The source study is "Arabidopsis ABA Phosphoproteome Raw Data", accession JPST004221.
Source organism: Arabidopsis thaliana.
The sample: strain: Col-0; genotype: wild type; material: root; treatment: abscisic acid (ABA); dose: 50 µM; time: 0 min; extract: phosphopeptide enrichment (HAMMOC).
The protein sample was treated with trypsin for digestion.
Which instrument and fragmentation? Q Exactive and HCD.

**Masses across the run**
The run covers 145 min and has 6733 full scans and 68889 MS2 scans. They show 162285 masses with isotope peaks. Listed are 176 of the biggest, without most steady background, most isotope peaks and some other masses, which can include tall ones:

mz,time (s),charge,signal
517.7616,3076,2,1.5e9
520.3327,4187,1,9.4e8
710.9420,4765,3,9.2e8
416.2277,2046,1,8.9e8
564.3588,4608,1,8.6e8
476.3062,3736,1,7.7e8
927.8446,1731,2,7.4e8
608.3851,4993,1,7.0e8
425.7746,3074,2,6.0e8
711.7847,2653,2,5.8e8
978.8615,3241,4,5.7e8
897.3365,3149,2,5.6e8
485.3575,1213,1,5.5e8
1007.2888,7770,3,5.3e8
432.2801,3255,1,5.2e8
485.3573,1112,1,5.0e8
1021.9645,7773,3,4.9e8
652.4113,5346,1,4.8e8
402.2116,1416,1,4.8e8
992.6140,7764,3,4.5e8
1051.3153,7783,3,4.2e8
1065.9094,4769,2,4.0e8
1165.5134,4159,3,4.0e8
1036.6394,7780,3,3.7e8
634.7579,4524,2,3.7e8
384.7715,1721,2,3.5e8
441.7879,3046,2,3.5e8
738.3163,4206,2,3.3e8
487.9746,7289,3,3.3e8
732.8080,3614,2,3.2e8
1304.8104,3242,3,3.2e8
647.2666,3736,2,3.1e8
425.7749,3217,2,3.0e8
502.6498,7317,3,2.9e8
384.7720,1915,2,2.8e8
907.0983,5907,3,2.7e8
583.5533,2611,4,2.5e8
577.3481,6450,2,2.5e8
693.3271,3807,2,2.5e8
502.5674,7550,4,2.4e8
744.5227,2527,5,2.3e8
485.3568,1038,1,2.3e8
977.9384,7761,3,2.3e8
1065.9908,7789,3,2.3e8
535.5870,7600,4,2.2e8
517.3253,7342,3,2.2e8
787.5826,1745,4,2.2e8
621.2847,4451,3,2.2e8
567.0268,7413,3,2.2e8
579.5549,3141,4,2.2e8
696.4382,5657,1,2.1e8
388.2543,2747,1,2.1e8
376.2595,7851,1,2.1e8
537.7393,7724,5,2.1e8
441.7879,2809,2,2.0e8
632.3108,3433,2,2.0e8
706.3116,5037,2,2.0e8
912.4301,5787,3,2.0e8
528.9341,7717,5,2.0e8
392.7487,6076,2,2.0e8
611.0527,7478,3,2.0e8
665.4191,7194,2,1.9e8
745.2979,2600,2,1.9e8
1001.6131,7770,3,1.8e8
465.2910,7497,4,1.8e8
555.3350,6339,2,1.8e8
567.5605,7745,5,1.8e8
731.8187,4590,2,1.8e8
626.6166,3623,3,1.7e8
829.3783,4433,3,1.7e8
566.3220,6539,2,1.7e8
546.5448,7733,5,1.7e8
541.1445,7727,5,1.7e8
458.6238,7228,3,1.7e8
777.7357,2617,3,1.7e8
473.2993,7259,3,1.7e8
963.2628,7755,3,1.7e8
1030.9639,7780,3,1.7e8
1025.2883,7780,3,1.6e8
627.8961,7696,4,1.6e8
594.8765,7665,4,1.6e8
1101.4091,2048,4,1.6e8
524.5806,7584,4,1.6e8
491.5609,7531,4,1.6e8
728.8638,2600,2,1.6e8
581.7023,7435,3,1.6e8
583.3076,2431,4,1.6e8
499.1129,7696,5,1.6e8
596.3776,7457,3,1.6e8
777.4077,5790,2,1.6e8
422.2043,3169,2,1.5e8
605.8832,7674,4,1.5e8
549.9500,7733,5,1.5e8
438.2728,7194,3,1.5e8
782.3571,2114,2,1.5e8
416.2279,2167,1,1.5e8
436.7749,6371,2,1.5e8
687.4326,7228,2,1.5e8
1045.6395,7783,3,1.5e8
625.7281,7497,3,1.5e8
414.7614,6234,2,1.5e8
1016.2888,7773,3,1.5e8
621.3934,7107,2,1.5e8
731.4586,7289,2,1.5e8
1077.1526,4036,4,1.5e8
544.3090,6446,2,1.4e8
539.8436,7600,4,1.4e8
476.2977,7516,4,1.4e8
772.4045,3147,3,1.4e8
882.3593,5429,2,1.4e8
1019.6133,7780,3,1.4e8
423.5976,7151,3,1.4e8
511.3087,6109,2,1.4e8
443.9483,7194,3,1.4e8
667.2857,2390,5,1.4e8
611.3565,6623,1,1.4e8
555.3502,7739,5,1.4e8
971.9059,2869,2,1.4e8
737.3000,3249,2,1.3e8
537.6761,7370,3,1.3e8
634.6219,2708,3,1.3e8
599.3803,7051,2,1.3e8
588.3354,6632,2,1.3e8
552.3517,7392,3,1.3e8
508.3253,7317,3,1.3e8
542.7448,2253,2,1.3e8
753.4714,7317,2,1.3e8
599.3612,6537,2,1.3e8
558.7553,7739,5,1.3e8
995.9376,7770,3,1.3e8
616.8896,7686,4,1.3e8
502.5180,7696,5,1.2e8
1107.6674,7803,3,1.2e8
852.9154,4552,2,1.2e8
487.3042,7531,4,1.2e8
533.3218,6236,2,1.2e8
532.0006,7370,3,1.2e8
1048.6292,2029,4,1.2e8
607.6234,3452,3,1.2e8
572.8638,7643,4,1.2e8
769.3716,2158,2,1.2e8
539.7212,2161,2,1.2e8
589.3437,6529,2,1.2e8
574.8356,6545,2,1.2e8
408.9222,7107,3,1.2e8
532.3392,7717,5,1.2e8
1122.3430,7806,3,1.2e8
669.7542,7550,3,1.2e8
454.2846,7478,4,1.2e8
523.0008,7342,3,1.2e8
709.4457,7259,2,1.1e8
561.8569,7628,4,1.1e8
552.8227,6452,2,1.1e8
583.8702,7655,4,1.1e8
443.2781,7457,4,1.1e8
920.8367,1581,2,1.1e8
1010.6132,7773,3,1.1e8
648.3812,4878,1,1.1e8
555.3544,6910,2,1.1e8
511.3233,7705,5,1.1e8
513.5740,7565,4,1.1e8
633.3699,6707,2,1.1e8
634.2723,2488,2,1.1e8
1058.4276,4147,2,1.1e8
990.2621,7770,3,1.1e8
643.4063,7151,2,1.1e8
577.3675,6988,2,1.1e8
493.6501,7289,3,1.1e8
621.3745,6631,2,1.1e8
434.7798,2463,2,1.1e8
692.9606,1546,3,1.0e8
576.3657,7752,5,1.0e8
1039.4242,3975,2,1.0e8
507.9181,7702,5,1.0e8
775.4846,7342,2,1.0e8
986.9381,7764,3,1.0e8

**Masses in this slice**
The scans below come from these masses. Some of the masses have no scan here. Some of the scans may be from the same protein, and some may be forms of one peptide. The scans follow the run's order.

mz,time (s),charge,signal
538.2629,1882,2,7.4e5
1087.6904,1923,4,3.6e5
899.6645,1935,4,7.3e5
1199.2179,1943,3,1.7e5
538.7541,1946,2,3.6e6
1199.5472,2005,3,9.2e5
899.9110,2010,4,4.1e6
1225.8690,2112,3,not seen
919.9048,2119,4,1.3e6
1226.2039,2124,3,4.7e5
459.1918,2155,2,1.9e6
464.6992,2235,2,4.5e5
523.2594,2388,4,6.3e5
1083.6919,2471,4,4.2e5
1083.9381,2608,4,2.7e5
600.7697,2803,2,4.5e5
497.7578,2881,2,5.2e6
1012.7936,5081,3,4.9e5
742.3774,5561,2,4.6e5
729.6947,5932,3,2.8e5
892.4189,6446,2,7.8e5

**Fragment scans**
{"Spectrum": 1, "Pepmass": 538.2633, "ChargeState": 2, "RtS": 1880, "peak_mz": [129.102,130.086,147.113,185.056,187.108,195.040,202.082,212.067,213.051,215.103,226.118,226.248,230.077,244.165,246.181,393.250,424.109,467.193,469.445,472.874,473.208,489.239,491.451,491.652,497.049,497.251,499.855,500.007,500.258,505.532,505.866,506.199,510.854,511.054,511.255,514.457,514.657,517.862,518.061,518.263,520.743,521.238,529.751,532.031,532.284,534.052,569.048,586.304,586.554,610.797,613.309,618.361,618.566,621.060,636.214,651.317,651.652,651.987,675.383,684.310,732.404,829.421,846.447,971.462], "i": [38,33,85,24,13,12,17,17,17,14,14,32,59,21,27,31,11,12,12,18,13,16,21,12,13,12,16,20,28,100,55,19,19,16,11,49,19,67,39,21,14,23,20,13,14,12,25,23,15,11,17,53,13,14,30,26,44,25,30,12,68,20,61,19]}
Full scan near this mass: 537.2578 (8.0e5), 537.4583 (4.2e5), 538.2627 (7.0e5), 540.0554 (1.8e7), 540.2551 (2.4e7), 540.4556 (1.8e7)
Ion assignments: 147.113 y1, 246.181 y2, 393.250 y3, 618.361 y5, 675.383 y6, 732.404 y7, 846.447 y8, 230.077 b2, 129.102 y1-H2O, 130.086 y1-NH3, 829.421 y8-NH3, 212.067 b2-H2O, 213.051 b2-NH3, 202.082 a2, 529.751 precursor-NH3++
Peptide candidates: {"DNNGGPQFVK": "confident"}

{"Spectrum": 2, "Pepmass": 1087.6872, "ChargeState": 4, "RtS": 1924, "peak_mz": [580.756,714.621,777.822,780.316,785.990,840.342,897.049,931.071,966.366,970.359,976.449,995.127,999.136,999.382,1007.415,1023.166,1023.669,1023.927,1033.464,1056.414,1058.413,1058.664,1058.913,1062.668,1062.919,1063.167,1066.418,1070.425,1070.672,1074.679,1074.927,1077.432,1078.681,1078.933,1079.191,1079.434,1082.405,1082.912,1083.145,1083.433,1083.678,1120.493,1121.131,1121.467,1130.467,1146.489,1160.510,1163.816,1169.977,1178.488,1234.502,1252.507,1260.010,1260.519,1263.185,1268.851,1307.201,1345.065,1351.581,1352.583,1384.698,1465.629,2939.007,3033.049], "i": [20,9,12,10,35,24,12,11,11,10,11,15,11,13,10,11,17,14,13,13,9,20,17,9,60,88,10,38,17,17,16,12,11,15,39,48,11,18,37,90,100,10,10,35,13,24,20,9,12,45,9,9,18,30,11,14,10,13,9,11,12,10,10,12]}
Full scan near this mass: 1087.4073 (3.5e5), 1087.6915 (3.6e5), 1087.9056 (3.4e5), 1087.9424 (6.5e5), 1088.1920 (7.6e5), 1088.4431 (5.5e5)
Ion assignments: 976.449 y9, 1033.464 y10, 1120.493 y11, 1351.581 y14, 1465.629 y15, 1178.488 y22++, 785.990 y22+++, 1260.010 y23++, 840.342 y23+++, 1345.065 y25++, 897.049 y25+++, 1121.131 y31+++, 1163.816 y32+++, 1268.851 y35+++, 1023.166 y38++++, 1146.489 y22-CH4SO++, 1169.977 y22-NH3++, 970.359 b9-NH3, 1083.433 precursor-NH3++++, 1083.678 precursor-NH3++++ isotope, 1121.467 y31+++ isotope, 1260.519 y23++ isotope, 1352.583 y14 isotope
Peptide candidates: {"EEGNNSNNQNNDNNTGIYPHM[Oxidation]NEEHNSGSSGGSNNNLDSR": "probable"}

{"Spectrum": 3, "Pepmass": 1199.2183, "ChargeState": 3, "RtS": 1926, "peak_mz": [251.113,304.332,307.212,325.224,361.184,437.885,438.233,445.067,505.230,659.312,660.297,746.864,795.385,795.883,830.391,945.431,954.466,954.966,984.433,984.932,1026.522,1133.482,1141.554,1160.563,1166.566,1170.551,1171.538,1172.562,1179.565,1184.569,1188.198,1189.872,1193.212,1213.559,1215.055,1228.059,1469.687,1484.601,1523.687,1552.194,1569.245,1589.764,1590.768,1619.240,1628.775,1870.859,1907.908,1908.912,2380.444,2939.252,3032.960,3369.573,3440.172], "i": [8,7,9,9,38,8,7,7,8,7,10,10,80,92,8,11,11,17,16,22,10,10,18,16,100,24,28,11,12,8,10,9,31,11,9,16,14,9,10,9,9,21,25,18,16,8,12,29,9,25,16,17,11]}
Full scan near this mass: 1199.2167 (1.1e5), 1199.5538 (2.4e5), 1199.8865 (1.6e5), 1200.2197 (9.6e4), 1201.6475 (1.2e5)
Ion assignments: 361.184 y3, 659.312 y6, 945.431 y9, 1170.551 y11, 746.864 y14++, 1589.764 y15, 795.385 y15++, 984.433 y18++, 1228.059 y23++, 325.224 b3, 1026.522 b10, 1141.554 b11, 1628.775 b16, 1213.559 b23++, 3369.573 y33-H3PO4, 307.212 b3-H2O, 1908.912 b19-H3PO4, 954.966 b19-H3PO4++, 1552.194 b30-H2O++, 1569.245 b31-H3PO4++, 1166.566 precursor-H3PO4+++, 1193.212 precursor-H2O+++, 795.883 y15++ isotope, 984.932 y18++ isotope, 1590.768 y15 isotope
Peptide candidates: {"KPVQSENGSVN[Deamidated]GNTSKPNS[Phospho]PPPQPQSQAPSNGER": "probable"}

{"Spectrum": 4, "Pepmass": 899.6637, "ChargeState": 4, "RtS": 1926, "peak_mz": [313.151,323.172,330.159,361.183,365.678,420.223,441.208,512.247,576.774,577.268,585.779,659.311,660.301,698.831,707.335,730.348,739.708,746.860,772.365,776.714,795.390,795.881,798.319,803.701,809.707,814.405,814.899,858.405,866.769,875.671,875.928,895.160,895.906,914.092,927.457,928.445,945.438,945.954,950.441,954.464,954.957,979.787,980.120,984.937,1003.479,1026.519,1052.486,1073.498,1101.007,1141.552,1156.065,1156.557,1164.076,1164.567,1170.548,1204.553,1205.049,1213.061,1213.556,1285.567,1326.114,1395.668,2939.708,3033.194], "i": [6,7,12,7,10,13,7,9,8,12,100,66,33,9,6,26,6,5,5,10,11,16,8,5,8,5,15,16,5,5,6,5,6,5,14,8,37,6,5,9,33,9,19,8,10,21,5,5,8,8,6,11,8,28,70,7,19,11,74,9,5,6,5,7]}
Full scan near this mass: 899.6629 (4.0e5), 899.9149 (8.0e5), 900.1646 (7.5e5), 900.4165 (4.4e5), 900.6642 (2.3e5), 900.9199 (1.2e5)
Same neutral mass as scan 3, at another charge and at about the same time. Shared peaks include scan 3's b11, b23++, y3, y6, y9, y11, y14++ and y15++.
Ion assignments: 361.183 y3, 659.311 y6, 330.159 y6++, 730.348 y7, 365.678 y7++, 858.405 y8, 945.438 y9, 1073.498 y10, 1170.548 y11, 585.779 y11++, 1395.668 y13, 746.860 y14++, 795.390 y15++, 1285.567 y24++, 927.457 b9, 1026.519 b10, 1141.552 b11, 707.335 b14++, 814.899 b16++, 1052.486 b20++, 1101.007 b21++, 1213.556 b23++, 1326.114 b25++, 979.787 b28+++, 576.774 y11-H2O++, 577.268 y11-NH3++, 698.831 b14-NH3++, 954.957 b19-H3PO4++, 1003.479 b20-H3PO4++, 1164.567 b23-H3PO4++, 1204.553 b23-H2O++, 1205.049 b23-NH3++, 895.160 precursor-H2O++++, 313.151 internal PQS, 323.172 internal PPQ, 420.223 internal PPPQ, 441.208 internal QPQS, 512.247 internal PQSQA, 980.120 b28+++ isotope
Peptide candidates: {"KPVQSENGSVN[Deamidated]GNTSKPNS[Phospho]PPPQPQSQAPSNGER": "probable"}

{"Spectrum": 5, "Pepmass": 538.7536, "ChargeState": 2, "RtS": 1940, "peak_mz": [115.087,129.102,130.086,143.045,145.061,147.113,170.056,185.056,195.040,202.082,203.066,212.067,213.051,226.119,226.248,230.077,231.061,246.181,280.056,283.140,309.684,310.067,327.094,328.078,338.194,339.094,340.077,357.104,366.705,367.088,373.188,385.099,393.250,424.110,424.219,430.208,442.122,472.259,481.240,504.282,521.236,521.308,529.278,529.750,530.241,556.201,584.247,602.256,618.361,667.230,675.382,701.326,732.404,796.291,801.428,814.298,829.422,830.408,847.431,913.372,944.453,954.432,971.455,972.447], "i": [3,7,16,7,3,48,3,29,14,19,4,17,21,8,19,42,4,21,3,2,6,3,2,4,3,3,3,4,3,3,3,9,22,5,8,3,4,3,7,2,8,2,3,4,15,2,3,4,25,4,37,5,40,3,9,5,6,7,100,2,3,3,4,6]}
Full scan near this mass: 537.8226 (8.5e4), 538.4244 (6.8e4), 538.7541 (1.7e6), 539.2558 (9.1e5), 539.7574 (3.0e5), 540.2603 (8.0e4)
Against scan 1, this peptide measures about 0.98 Da heavier. Shared peaks include scan 1's b2, y1, y2, y3, y5, y6 and y7. Moved by the same mass: scan 1's y8 to 847.431.
Ion assignments: 147.113 y1, 246.181 y2, 393.250 y3, 521.308 y4, 618.361 y5, 309.684 y5++, 675.382 y6, 338.194 y6++, 732.404 y7, 366.705 y7++, 847.431 y8, 424.219 y8++, 481.240 y9++, 230.077 b2, 556.201 b6, 129.102 y1-H2O, 130.086 y1-NH3, 504.282 y4-NH3, 830.408 y8-NH3, 944.453 y9-NH3, 212.067 b2-H2O, 213.051 b2-NH3, 327.094 b3-H2O, 328.078 b3-NH3, 385.099 b4-NH3, 442.122 b5-NH3, 667.230 b7-NH3, 814.298 b8-NH3, 913.372 b9-NH3, 202.082 a2, 529.750 precursor-H2O++, 530.241 precursor-NH3++, 226.119 internal PQ, 283.140 internal GPQ, 373.188 internal PQF, 430.208 internal GPQF, 472.259 internal PQFV
Peptide candidates: {"DNN[Deamidated]GGPQFVK": "confident"}

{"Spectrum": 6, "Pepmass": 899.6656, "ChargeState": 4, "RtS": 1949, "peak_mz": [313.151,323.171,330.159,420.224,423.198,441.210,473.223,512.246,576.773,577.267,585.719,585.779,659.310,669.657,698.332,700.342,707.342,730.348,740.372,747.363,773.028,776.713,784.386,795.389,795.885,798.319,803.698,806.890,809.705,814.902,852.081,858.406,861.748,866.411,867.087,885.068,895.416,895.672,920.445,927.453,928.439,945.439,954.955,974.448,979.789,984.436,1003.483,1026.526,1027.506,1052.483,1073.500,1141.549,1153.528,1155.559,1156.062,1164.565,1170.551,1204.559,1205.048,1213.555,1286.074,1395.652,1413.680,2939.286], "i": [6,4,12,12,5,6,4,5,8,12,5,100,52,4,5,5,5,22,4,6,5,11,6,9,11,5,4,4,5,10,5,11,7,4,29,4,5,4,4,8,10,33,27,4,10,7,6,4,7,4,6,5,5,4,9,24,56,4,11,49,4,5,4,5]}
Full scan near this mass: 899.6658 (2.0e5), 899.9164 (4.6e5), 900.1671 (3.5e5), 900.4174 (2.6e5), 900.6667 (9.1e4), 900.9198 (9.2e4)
Same neutral mass as scan 3, in a different charge state and at about the same time. A modification may sit on another residue here, which would move the fragments between the two sites. The peaks in common include scan 3's b11, b23++, y6, y9, y11, y15++ and y18++.
Ion assignments: 659.310 y6, 330.159 y6++, 730.348 y7, 858.406 y8, 945.439 y9, 473.223 y9++, 1073.500 y10, 1170.551 y11, 585.779 y11++, 1395.652 y13, 698.332 y13++, 795.389 y15++, 984.436 y18++, 784.386 b7, 928.439 b9, 1027.506 b10, 1141.549 b11, 707.342 b14++, 814.902 b16++, 920.445 b18++, 1213.555 b23++, 979.789 b28+++, 1153.528 y11-NH3, 576.773 y11-H2O++, 577.267 y11-NH3++, 954.955 b19-H3PO4++, 1003.483 b20-H3PO4++, 1164.565 b23-H3PO4++, 1204.559 b23-H2O++, 1205.048 b23-NH3++, 895.416 precursor-NH3++++, 313.151 internal PQS, 323.171 internal PPQ, 420.224 internal PPPQ, 441.210 internal QPQS, 512.246 internal PQSQA, 795.885 y15++ isotope, 895.672 precursor-NH3++++ isotope
Peptide candidates: {"KPVQSEN[Deamidated]GSVNGNTSKPNS[Phospho]PPPQPQSQAPSNGER": "probable"}

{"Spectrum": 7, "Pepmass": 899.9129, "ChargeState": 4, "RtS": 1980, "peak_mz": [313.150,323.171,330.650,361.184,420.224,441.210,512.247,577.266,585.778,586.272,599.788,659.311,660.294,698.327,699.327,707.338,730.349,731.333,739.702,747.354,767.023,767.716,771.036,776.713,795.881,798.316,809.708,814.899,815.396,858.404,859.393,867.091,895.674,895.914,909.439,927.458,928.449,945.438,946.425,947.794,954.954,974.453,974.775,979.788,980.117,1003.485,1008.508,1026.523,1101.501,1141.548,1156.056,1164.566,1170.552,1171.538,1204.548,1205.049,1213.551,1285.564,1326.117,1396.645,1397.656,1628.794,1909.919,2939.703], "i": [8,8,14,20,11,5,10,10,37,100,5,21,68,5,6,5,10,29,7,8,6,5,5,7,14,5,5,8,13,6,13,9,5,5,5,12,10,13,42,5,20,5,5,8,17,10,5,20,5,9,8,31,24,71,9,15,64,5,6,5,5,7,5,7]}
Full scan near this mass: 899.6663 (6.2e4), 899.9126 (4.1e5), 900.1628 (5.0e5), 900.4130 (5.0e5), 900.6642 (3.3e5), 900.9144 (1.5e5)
Ion assignments: 361.184 y3, 660.294 y6, 330.650 y6++, 731.333 y7, 859.393 y8, 946.425 y9, 1171.538 y11, 586.272 y11++, 1396.645 y13, 747.354 y14++, 795.881 y15++, 1285.564 y24++, 927.458 b9, 1026.523 b10, 577.266 y11-H2O++, 909.439 b9-H2O, 1008.508 b10-H2O, 1204.548 b23-NH3++, 313.150 internal PQS, 323.171 internal PPQ, 420.224 internal PPPQ, 441.210 internal QPQS, 512.247 internal PQSQA, 1205.049 b23-NH3++ isotope, 1397.656 y13 isotope
Peptide candidates: {"KPVQSENGSVNGNT[Phospho]SKPNSPPPQPQSQAPSN[Deamidated]GER with an M+1 precursor": "probable"}

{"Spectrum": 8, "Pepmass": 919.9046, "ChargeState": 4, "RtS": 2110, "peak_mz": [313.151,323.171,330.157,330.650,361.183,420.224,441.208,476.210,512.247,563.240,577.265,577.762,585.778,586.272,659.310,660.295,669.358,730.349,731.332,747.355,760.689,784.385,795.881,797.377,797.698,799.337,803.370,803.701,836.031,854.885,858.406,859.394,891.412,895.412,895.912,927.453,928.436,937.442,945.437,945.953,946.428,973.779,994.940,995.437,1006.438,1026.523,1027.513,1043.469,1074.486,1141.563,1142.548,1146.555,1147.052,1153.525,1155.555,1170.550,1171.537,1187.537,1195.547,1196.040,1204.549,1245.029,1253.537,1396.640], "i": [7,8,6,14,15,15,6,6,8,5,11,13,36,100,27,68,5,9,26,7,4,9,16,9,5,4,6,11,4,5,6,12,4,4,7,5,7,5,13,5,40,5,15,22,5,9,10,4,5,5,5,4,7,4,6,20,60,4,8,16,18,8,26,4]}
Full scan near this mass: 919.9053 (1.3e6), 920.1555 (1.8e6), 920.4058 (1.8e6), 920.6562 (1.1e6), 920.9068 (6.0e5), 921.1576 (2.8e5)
Ion assignments: 361.183 y3, 476.210 y4, 563.240 y5, 660.295 y6, 330.650 y6++, 731.332 y7, 859.394 y8, 946.428 y9, 1074.486 y10, 1171.537 y11, 586.272 y11++, 1396.640 y13, 747.355 y14++, 795.881 y15++, 669.358 b6, 927.453 b9, 1026.523 b10, 1153.525 y11-H2O, 577.265 y11-H2O++, 577.762 y11-NH3++, 313.151 internal PQS, 323.171 internal PPQ, 420.224 internal PPPQ, 441.208 internal QPQS, 512.247 internal PQSQA
Peptide candidates: {"KPVQSENGSVNGNT[Phospho]S[Phospho]KPNSPPPQPQSQAPSN[Deamidated]GER with an M+1 precursor": "probable"}

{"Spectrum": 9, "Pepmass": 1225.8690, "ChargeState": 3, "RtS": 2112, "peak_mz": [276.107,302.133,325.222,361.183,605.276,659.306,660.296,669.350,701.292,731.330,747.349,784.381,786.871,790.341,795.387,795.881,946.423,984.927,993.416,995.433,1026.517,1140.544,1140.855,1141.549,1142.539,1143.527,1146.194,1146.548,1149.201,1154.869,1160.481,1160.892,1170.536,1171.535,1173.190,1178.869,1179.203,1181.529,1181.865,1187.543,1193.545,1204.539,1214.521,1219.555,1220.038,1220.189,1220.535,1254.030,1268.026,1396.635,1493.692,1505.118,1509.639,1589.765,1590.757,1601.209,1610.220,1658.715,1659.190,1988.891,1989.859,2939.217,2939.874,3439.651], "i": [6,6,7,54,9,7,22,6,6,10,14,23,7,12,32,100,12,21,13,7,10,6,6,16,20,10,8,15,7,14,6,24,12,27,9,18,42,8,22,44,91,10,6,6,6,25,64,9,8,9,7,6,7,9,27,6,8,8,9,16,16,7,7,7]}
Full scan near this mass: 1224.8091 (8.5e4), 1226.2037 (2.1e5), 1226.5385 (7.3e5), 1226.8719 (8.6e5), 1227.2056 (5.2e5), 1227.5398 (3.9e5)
Ion assignments: 361.183 y3, 660.296 y6, 731.330 y7, 946.423 y9, 1171.535 y11, 1396.635 y13, 1493.692 y14, 747.349 y14++, 1590.757 y15, 795.881 y15++, 984.927 y18++, 325.222 b3, 669.350 b6, 1220.535 b11, 790.341 b15++, 786.871 y15-H2O++, 1219.555 y23-H2O++, 1220.038 y23-NH3++, 1220.189 precursor-NH3+++
Peptide candidates: {"KPVQSENGS[Phospho]VNGNTSKPNS[Phospho]PPPQPQSQAPSN[Deamidated]GER": "possible"}

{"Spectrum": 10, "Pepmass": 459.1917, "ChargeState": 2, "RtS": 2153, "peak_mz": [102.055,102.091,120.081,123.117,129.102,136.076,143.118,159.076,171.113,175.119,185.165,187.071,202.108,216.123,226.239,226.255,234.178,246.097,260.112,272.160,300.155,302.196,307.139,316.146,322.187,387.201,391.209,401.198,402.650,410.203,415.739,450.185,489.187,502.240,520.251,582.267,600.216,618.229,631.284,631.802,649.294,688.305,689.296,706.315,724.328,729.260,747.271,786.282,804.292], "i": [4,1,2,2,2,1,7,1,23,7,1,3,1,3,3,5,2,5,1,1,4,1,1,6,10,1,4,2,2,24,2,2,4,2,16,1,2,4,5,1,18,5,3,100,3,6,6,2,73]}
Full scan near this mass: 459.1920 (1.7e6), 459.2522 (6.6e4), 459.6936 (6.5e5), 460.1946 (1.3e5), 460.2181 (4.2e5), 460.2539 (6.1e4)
Ion assignments: 175.119 y1, 322.187 y2, 489.187 y3, 618.229 y4, 747.271 y5, 804.292 y6, 402.650 y6++, 171.113 b2, 300.155 b3, 391.209 y3-H3PO4, 520.251 y4-H3PO4, 600.216 y4-H2O, 649.294 y5-H3PO4, 729.260 y5-H2O, 706.315 y6-H3PO4, 786.282 y6-H2O, 143.118 a2, 272.160 a3, 410.203 precursor-H3PO4++, 450.185 precursor-H2O++, 159.076 internal GE-CO, 187.071 internal GE, 102.055 imm. E, 120.081 imm. F
Peptide candidates: {"IGEES[Phospho]FR": "confident"}

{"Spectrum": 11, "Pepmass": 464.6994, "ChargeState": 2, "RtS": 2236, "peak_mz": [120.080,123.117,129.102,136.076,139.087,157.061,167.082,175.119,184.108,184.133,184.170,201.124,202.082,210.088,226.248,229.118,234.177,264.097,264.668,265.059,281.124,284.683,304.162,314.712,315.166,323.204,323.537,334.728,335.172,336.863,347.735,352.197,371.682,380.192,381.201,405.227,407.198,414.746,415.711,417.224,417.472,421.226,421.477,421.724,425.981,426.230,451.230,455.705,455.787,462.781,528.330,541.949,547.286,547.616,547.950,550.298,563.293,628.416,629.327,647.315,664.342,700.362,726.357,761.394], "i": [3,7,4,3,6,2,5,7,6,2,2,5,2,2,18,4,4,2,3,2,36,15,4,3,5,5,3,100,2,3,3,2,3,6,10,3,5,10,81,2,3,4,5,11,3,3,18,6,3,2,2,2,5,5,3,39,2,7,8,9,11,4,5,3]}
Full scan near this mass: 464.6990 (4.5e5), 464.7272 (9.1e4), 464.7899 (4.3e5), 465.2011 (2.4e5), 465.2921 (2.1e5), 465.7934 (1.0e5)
Ion assignments: 175.119 y1, 304.162 y2, 451.230 y3, 550.298 y4, 664.342 y5, 761.394 y6, 381.201 y6++, 265.059 b2, 647.315 y5-NH3, 167.082 b2-H3PO4, 281.124 b3-H3PO4, 380.192 b4-H3PO4, 415.711 precursor-H3PO4++, 120.080 imm. F
Peptide candidates: {"S[Phospho]PNVFER": "confident"}

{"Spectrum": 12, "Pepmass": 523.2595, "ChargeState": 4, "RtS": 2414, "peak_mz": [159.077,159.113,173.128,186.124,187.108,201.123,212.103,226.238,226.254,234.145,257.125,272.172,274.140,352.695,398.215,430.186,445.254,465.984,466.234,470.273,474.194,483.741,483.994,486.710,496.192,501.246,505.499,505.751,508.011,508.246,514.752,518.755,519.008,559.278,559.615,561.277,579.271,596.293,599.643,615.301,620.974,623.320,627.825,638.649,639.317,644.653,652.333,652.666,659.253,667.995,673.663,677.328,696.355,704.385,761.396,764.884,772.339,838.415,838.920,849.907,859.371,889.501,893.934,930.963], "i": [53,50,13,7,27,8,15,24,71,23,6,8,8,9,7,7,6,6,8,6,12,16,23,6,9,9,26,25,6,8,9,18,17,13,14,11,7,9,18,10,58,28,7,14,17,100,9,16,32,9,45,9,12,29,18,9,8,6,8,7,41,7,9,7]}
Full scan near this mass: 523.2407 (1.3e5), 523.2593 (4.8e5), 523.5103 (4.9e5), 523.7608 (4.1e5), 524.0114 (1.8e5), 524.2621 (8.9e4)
Ion assignments: 234.145 y2, 470.273 y4, 704.385 y6, 352.695 y6++, 889.501 y8, 445.254 y8++, 627.825 y11++, 696.355 y12++, 764.884 y13++, 838.415 y14++, 559.278 y14+++, 930.963 y16++, 620.974 y16+++, 465.984 y16++++, 644.653 y17+++, 483.741 y17++++, 673.663 y18+++, 505.499 y18++++, 159.077 b2, 893.934 y15-NH3++, 212.103 b3-H2O, 518.755 precursor-H2O++++, 257.125 internal AGQ, 466.234 y16++++ isotope, 483.994 y17++++ isotope, 505.751 y18++++ isotope, 519.008 precursor-H2O++++ isotope, 559.615 y14+++ isotope, 838.920 y14++ isotope
Peptide candidates: {"ASAGQFHHM[Oxidation]FAGKPHHVSK": "confident"}

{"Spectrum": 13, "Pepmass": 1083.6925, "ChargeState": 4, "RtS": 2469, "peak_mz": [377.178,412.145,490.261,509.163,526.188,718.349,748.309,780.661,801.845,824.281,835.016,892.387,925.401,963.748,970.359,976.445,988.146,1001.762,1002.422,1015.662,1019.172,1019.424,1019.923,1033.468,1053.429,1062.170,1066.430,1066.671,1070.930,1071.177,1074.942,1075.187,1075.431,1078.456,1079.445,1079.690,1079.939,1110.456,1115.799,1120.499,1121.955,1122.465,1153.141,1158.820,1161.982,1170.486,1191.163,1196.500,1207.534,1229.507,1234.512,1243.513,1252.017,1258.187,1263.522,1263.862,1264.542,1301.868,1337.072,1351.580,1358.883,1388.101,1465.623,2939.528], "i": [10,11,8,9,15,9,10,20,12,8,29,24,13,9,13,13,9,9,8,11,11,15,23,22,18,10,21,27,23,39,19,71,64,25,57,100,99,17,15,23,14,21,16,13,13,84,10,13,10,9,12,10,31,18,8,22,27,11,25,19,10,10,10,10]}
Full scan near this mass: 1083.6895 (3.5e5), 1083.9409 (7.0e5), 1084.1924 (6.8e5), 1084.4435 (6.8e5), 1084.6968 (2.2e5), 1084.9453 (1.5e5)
Compared with scan 2, this peptide measures about 15.98 Da lighter. Shared peaks include that scan's y9, y10, y11, y14 and y15. Shifted by that mass, divided by the ion's charge: that scan's y22++ to 1170.486, y22+++ to 780.661, y23++ to 1252.017, y23+++ to 835.016, y25++ to 1337.072.
Ion assignments: 377.178 y3, 490.261 y4, 718.349 y6, 976.445 y9, 1033.468 y10, 1120.499 y11, 1207.534 y12, 1264.542 y13, 1351.580 y14, 1465.623 y15, 801.845 y16++, 1053.429 y20++, 1121.955 y21++, 748.309 y21+++, 1170.486 y22++, 780.661 y22+++, 1252.017 y23++, 835.016 y23+++, 1337.072 y25++, 925.401 y26+++, 1115.799 y31+++, 1196.500 y33+++, 1234.512 y34+++, 1263.522 y35+++, 1019.172 y38++++, 1161.982 y22-NH3++, 412.145 b4-H2O, 526.188 b5-H2O, 970.359 b9-NH3, 1079.445 precursor-NH3++++, 1019.424 y38++++ isotope, 1079.690 precursor-NH3++++ isotope, 1079.939 precursor-NH3++++ 2nd isotope, 1122.465 y21++ isotope, 1263.862 y35+++ isotope
Peptide candidates: {"EEGNNSNNQNNDNNTGIYPHMNEEHNSGSSGGSNNNLDSR": "confident"}

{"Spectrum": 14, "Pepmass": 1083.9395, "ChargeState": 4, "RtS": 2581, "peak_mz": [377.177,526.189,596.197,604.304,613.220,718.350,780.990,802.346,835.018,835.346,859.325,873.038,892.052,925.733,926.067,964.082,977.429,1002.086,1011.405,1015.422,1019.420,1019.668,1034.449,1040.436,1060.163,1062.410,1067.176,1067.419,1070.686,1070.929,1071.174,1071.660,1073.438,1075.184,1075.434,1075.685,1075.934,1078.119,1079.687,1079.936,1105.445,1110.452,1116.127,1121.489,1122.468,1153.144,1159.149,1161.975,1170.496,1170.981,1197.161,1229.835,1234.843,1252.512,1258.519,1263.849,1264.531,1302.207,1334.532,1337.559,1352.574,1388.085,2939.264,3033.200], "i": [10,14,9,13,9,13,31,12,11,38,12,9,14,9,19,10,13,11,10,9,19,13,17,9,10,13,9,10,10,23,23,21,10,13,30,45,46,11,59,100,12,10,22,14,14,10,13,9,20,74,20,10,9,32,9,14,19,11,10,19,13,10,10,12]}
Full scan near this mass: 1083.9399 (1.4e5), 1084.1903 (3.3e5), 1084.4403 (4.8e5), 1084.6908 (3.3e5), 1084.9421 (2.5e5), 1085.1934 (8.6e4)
Compared with scan 13, this peptide measures about 0.99 Da heavier. Recurring here: scan 13's y3 and y6. Moved by the same mass, divided by the ion's charge: that scan's y9 to 977.429, y10 to 1034.449, y11 to 1121.489, y14 to 1352.574, y16++ to 802.346.
Ion assignments: 377.177 y3, 604.304 y5, 718.350 y6, 977.429 y9, 1034.449 y10, 1121.489 y11, 1352.574 y14, 802.346 y16++, 1122.468 y21++, 1170.981 y22++, 780.990 y22+++, 1252.512 y23++, 835.346 y23+++, 873.038 y24+++, 1337.559 y25++, 892.052 y25+++, 1388.085 y26++, 925.733 y26+++, 1078.119 y30+++, 1116.127 y31+++, 1234.843 y34+++, 1263.849 y35+++, 1019.420 y38++++, 859.325 b8, 1161.975 y22-H2O++, 526.189 b5-H2O, 613.220 b6-H2O, 1105.445 b20-NH3++, 1079.687 precursor-NH3++++, 926.067 y26+++ isotope, 1019.668 y38++++ isotope, 1079.936 precursor-NH3++++ isotope
Peptide candidates: {"EEGNNSNNQNNDNNTGIYPHMNEEHNSGSSGGSN[Deamidated]NNLDSR": "probable"}

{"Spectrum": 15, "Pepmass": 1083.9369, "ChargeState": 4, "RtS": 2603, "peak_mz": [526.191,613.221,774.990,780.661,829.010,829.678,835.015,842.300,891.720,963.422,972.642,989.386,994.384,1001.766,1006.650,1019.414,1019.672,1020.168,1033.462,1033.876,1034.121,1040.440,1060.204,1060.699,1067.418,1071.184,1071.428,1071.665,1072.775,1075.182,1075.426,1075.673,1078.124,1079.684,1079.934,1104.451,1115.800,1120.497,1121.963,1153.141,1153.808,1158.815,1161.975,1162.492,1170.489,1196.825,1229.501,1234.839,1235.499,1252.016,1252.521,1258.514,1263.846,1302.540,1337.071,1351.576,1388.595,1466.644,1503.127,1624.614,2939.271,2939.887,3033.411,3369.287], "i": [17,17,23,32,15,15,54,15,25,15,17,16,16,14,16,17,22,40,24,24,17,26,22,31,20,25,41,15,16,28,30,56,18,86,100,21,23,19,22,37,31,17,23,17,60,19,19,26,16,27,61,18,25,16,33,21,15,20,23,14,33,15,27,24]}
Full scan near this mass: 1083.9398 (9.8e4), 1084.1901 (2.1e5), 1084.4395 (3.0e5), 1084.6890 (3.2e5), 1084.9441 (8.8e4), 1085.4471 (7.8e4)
Ion assignments: 1033.462 y10, 1120.497 y11, 1351.576 y14, 1121.963 y21++, 1170.489 y22++, 780.661 y22+++, 1252.016 y23++, 835.015 y23+++, 1337.071 y25++, 891.720 y25+++, 963.422 y27+++, 1115.800 y31+++, 1196.825 y33+++, 1234.839 y34+++, 1263.846 y35+++, 1019.414 y38++++, 1161.975 y22-NH3++, 526.191 b5-H2O, 613.221 b6-H2O, 842.300 b8-H2O, 1079.684 precursor-NH3++++, 1019.672 y38++++ isotope, 1079.934 precursor-NH3++++ isotope, 1252.521 y23++ isotope
Peptide candidates: {"EEGNNSNN[Deamidated]QNNDNNTGIYPHMNEEHNSGSSGGSNNNLDSR": "unlikely", "EEGNNSNNQNNDN[Deamidated]NTGIYPHMNEEHNSGSSGGSNNNLDSR": "unlikely", "EEGNNSNNQNN[Deamidated]DNNTGIYPHMNEEHNSGSSGGSNNNLDSR": "unlikely", "EEGNNSNNQN[Deamidated]NDNNTGIYPHMNEEHNSGSSGGSNNNLDSR": "unlikely"}

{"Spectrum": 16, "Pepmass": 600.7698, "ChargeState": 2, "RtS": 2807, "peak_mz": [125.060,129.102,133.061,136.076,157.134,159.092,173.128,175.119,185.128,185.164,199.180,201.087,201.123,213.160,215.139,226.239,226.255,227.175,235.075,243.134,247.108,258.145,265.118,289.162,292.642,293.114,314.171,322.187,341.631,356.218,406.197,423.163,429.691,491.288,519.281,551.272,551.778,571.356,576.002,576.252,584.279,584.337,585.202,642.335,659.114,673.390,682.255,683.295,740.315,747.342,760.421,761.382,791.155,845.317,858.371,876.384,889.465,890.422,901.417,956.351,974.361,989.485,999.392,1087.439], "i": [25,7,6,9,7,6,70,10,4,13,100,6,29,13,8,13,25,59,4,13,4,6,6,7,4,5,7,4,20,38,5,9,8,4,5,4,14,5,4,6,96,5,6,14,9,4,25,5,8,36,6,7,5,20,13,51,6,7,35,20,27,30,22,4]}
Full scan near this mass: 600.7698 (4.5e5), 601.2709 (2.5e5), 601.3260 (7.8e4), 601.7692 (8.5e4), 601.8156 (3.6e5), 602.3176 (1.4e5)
Ion assignments: 175.119 y1, 289.162 y2, 585.202 y4, 682.255 y5, 341.631 y5++, 845.317 y6, 423.163 y6++, 974.361 y7, 1087.439 y8, 227.175 b2, 356.218 b3, 519.281 b4, 584.279 y5-H3PO4, 292.642 y5-H3PO4++, 747.342 y6-H3PO4, 876.384 y7-H3PO4, 956.351 y7-H2O, 199.180 a2, 491.288 a4, 551.778 precursor-H3PO4++, 215.139 internal LE-CO, 243.134 internal LE, 265.118 internal EY-CO, 293.114 internal EY, 406.197 internal LEY, 136.076 imm. Y
Peptide candidates: {"LLEYPS[Phospho]ENR": "confident"}

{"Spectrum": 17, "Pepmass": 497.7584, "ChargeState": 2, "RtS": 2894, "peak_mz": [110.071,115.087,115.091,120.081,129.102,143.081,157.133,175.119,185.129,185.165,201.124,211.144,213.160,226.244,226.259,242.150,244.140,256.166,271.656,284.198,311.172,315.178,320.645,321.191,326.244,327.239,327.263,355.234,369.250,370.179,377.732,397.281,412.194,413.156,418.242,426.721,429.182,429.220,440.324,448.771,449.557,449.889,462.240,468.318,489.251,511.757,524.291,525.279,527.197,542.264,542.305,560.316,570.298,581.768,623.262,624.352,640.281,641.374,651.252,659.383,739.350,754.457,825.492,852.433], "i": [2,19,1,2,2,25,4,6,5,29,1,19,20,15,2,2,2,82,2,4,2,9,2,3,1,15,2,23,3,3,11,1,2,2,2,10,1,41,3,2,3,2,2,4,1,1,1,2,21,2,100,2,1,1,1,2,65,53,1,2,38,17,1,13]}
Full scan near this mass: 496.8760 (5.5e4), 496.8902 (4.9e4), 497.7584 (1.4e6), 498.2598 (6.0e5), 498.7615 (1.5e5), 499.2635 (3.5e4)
Ion assignments: 175.119 y1, 413.156 y3, 527.197 y4, 640.281 y5, 320.645 y5++, 739.350 y6, 370.179 y6++, 852.433 y7, 426.721 y7++, 462.240 y8++, 143.081 b2, 256.166 b3, 355.234 b4, 468.318 b5, 244.140 y2-H3PO4, 315.178 y3-H3PO4, 429.220 y4-H3PO4, 542.305 y5-H3PO4, 271.656 y5-H3PO4++, 641.374 y6-H3PO4, 321.191 y6-H3PO4++, 754.457 y7-H3PO4, 377.732 y7-H3PO4++, 825.492 y8-H3PO4, 115.087 a2, 327.239 a4, 440.324 a5, 448.771 precursor-H3PO4++, 157.133 internal AL-CO, 185.129 internal AL, 185.165 internal LV-CO, 213.160 internal LV, 284.198 internal ALV, 326.244 internal LVL, 397.281 internal ALVL
Peptide candidates: {"AALVLNAS[Phospho]R": "confident"}

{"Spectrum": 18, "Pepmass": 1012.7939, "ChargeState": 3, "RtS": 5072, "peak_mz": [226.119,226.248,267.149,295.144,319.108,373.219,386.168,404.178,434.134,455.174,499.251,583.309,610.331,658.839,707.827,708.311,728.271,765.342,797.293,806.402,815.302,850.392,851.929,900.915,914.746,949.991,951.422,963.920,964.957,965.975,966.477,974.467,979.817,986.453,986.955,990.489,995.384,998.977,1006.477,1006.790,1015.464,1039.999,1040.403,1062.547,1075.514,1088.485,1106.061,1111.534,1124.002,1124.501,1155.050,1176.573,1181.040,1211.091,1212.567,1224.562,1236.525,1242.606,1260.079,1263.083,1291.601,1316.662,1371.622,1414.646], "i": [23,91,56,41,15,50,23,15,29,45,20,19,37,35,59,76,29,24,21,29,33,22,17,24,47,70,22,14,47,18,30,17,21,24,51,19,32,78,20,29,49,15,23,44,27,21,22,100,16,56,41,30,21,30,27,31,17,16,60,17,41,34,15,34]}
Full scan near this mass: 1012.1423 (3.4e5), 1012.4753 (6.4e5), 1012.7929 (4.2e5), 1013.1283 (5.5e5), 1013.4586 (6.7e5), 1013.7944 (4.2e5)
Ion assignments: 373.219 y3, 708.311 y6, 951.422 y9, 1088.485 y10, 1414.646 y13, 707.827 y13++, 765.342 y14++, 850.392 y16++, 900.915 y17++, 998.977 y19++, 1111.534 y21++, 1155.050 y22++, 1212.567 y23++, 1263.083 y24++, 1291.601 y25++, 1371.622 y26++, 914.746 y26+++, 295.144 b2, 455.174 b3, 728.271 b6, 815.302 b7, 1040.403 b9, 1236.525 b11, 610.331 y6-H3PO4, 1316.662 y13-H3PO4, 658.839 y13-H3PO4++, 851.929 y17-H3PO4++, 949.991 y19-H3PO4++, 1062.547 y21-H3PO4++, 1106.061 y22-H3PO4++, 1242.606 y25-H3PO4++, 797.293 b7-H2O, 267.149 a2, 1006.790 precursor-H2O+++, 226.119 internal PQ, 319.108 internal C[Carbamidomethyl]GT, 434.134 internal C[Carbamidomethyl]GTD, 583.309 internal PVTGID
Peptide candidates: {"FFC[Carbamidomethyl]GTDSPQPVTGIDPTQHGSVPAS[Phospho]PTR": "confident"}

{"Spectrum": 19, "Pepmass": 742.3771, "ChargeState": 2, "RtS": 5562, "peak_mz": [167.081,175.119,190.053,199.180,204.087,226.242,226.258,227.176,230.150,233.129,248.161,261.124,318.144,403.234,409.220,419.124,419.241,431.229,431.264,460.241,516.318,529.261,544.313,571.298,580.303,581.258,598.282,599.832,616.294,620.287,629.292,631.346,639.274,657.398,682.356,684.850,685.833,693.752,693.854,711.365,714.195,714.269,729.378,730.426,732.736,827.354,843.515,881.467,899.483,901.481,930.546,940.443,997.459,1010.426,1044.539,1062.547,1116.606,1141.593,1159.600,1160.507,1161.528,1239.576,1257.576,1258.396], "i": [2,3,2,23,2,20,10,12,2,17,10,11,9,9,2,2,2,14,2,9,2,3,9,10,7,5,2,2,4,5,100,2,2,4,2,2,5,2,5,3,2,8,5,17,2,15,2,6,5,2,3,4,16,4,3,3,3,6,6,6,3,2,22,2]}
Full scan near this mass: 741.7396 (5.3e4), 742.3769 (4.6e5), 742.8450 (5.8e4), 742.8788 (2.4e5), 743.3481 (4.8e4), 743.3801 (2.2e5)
Ion assignments: 248.161 y2, 460.241 y4, 714.269 y6, 827.354 y7, 940.443 y8, 997.459 y9, 1257.576 y11, 629.292 y11++, 685.833 y12++, 227.176 b2, 544.313 b5, 657.398 b6, 230.150 y2-H2O, 529.261 y5-H3PO4, 616.294 y6-H3PO4, 729.378 y7-H3PO4, 899.483 y9-H3PO4, 1062.547 y10-H3PO4, 1159.600 y11-H3PO4, 1239.576 y11-H2O, 580.303 y11-H3PO4++, 620.287 y11-H2O++, 199.180 a2, 516.318 a5, 233.129 internal PY-CO, 261.124 internal PY, 318.144 internal PYG, 431.229 internal LPYG, 631.346 internal PYGIIS
Peptide candidates: {"ILPYGIISS[Phospho]PDTK": "probable", "ILPYGIIS[Phospho]SPDTK": "unlikely"}
Too few site-determining ions to place the modification firmly.

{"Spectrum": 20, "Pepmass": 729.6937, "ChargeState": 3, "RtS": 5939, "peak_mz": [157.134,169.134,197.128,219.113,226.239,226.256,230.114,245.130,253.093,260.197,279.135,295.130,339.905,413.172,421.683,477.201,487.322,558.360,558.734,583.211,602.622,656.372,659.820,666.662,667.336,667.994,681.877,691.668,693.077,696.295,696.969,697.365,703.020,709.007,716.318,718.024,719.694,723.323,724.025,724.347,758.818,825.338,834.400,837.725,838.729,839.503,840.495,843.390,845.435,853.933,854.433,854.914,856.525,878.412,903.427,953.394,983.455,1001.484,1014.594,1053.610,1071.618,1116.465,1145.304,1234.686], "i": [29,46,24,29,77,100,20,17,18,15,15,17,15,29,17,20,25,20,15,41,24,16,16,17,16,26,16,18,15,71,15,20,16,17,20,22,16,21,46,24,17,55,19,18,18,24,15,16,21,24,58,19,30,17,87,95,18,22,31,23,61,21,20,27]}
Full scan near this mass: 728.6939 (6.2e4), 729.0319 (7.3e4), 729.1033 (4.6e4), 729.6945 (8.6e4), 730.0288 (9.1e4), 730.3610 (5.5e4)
Ion assignments: 260.197 y2, 487.322 y4, 558.360 y5, 856.525 y8, 1014.594 y10, 1071.618 y11, 1234.686 y12, 681.877 y13++, 253.093 b2, 583.211 b6, 696.295 b7, 825.338 b8, 413.172 b8++, 953.394 b9, 477.201 b9++, 1116.465 b10, 558.734 b10++, 758.818 b15++, 839.503 y8-NH3, 1053.610 y11-H2O, 724.025 precursor-NH3+++
Peptide candidates: {"DHN[Deamidated]SGALEQYGGTQGLANLLK": "probable"}

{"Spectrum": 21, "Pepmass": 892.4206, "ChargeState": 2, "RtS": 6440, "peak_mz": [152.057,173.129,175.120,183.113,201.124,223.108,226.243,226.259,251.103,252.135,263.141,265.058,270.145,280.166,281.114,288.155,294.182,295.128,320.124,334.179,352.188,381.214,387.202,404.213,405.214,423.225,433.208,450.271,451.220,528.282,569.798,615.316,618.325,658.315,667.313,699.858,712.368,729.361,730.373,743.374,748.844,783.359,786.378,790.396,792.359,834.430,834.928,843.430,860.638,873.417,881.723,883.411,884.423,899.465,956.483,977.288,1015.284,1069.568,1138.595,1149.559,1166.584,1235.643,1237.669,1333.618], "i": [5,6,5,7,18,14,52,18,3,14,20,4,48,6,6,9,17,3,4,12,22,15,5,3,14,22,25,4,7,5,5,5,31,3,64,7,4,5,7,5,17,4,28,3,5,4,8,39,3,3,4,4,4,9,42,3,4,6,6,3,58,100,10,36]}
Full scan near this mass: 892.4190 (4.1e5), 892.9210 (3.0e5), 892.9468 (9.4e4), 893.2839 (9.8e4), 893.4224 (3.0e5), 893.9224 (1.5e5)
Ion assignments: 294.182 y2, 381.214 y3, 528.282 y4, 615.316 y5, 729.361 y6, 786.378 y7, 899.465 y8, 956.483 y9, 1069.568 y10, 1333.618 y12, 667.313 y12++, 748.844 y13++, 792.359 y14++, 201.124 b2, 288.155 b3, 451.220 b4, 1138.595 y11-H3PO4, 569.798 y11-H3PO4++, 1235.643 y12-H3PO4, 618.325 y12-H3PO4++, 699.858 y13-H3PO4++, 743.374 y14-H3PO4++, 783.359 y14-H2O++, 183.113 b2-H2O, 270.145 b3-H2O, 433.208 b4-H2O, 730.373 b7-H3PO4, 173.129 a2, 423.225 a4, 843.430 precursor-H3PO4++, 883.411 precursor-H2O++, 223.108 internal SY-CO, 251.103 internal SY, 265.058 internal PS[Phospho]
Peptide candidates: {"LSSYPS[Phospho]LGLGNSFSFK": "confident"}

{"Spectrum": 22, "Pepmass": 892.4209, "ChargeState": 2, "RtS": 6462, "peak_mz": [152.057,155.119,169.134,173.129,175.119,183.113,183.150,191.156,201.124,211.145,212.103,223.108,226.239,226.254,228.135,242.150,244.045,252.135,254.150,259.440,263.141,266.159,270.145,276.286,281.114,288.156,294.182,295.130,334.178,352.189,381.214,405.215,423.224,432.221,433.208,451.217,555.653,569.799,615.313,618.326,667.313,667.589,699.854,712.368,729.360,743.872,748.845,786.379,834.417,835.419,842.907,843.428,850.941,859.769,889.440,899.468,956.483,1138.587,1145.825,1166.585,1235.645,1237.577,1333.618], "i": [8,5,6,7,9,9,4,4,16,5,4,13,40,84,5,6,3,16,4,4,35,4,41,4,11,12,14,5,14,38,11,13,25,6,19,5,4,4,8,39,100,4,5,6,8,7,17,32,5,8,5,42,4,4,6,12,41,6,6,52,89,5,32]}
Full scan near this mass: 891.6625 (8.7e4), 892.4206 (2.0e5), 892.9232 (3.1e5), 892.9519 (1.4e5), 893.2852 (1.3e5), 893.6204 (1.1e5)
Same precursor as scan 21 and at about the same time. Shared peaks include that scan's y5, y6, y7, y8, y9, y12, y12++ and y13++.
Ion assignments: 294.182 y2, 381.214 y3, 615.313 y5, 729.360 y6, 786.379 y7, 899.468 y8, 956.483 y9, 1333.618 y12, 667.313 y12++, 748.845 y13++, 201.124 b2, 288.156 b3, 451.217 b4, 1138.587 y11-H3PO4, 569.799 y11-H3PO4++, 1235.645 y12-H3PO4, 618.326 y12-H3PO4++, 699.854 y13-H3PO4++, 183.113 b2-H2O, 270.145 b3-H2O, 433.208 b4-H2O, 173.129 a2, 423.224 a4, 843.428 precursor-H3PO4++, 228.135 internal GLG
Peptide candidates: {"LSSYPS[Phospho]LGLGNSFSFK": "confident"}

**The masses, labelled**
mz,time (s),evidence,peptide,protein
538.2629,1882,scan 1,DNNGGPQFVK,ACA8
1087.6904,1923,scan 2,EEGNNSNNQNNDNNTGIYPHM[Oxidation]NEEHNSGSSGGSNNNLDSR,NPR5
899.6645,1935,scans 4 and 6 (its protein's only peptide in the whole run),KPVQSENGSVN[Deamidated]GNTSKPNS[Phospho]PPPQPQSQAPSNGER,CBSCBSPB3 (rests on one peptide)
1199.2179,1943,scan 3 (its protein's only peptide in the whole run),KPVQSENGSVN[Deamidated]GNTSKPNS[Phospho]PPPQPQSQAPSNGER,CBSCBSPB3 (rests on one peptide)
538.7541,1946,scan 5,DNN[Deamidated]GGPQFVK,ACA8
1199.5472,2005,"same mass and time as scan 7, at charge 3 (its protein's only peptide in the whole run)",KPVQSENGSVNGNT[Phospho]SKPNSPPPQPQSQAPSN[Deamidated]GER with an M+1 precursor,CBSCBSPB3 (rests on one peptide)
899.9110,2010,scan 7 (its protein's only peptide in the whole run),KPVQSENGSVNGNT[Phospho]SKPNSPPPQPQSQAPSN[Deamidated]GER with an M+1 precursor,CBSCBSPB3 (rests on one peptide)
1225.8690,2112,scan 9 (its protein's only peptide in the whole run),KPVQSENGS[Phospho]VNGNTSKPNS[Phospho]PPPQPQSQAPSN[Deamidated]GER (only a guess),"CBSCBSPB3, if the peptide is right (rests on one peptide)"
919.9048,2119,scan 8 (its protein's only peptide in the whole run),KPVQSENGSVNGNT[Phospho]S[Phospho]KPNSPPPQPQSQAPSN[Deamidated]GER with an M+1 precursor,CBSCBSPB3 (rests on one peptide)
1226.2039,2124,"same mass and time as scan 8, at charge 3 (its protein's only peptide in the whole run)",KPVQSENGSVNGNT[Phospho]S[Phospho]KPNSPPPQPQSQAPSN[Deamidated]GER with an M+1 precursor,CBSCBSPB3 (rests on one peptide)
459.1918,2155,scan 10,IGEES[Phospho]FR,hypothetical protein (A0A7G2FHX9)
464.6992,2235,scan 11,S[Phospho]PNVFER,hypothetical protein (A0A178W3A7)
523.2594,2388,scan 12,ASAGQFHHM[Oxidation]FAGKPHHVSK,MLP34
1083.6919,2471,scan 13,EEGNNSNNQNNDNNTGIYPHMNEEHNSGSSGGSNNNLDSR,NPR5
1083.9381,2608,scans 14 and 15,EEGNNSNNQNNDNNTGIYPHMNEEHNSGSSGGSN[Deamidated]NNLDSR,NPR5
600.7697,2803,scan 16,LLEYPS[Phospho]ENR,hypothetical protein (A0A7G2FHX9)
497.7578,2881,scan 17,AALVLNAS[Phospho]R,ACA8 (or a close relative)
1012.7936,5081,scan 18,FFC[Carbamidomethyl]GTDSPQPVTGIDPTQHGSVPAS[Phospho]PTR,NPR5
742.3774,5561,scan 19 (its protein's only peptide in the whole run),ILPYGIISS[Phospho]PDTK (site uncertain),hypothetical protein (A0A7G2E3Y6) (rests on one peptide)
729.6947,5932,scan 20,DHN[Deamidated]SGALEQYGGTQGLANLLK,ACA8
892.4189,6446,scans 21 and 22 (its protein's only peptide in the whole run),LSSYPS[Phospho]LGLGNSFSFK,CBSCBSPB3 (rests on one peptide)

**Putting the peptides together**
- Scans 1, 5, 17 and 20: 3 peptides of Calcium-transporting ATPase 8, plasma membrane-type (ACA8, Q9LF79). These scans cover residues 50-58, 127-147 and 402-411 of its 1074 residues. 1 of the peptides could also come from a close relative.
- Scans 2, 13, 14 and 18: 2 peptides of Regulatory protein NPR5 (NPR5, Q9ZVC2). These scans cover residues 54-81 and 400-439 of its 491 residues. Scan 15 may belong here too.
- Scans 3, 4, 6, 7, 8, 21 and 22: 2 peptides of CBS domain-containing protein CBSCBSPB3 (CBSCBSPB3, Q9LF97). These scans cover residues 29-62 and 405-420 of its 556 residues. Scan 9 may belong here too.
- Scans 10 and 16: 2 peptides of hypothetical protein (AT9943_LOCUS22757, A0A7G2FHX9). These scans cover residues 118-124 and 127-135 of its 626 residues.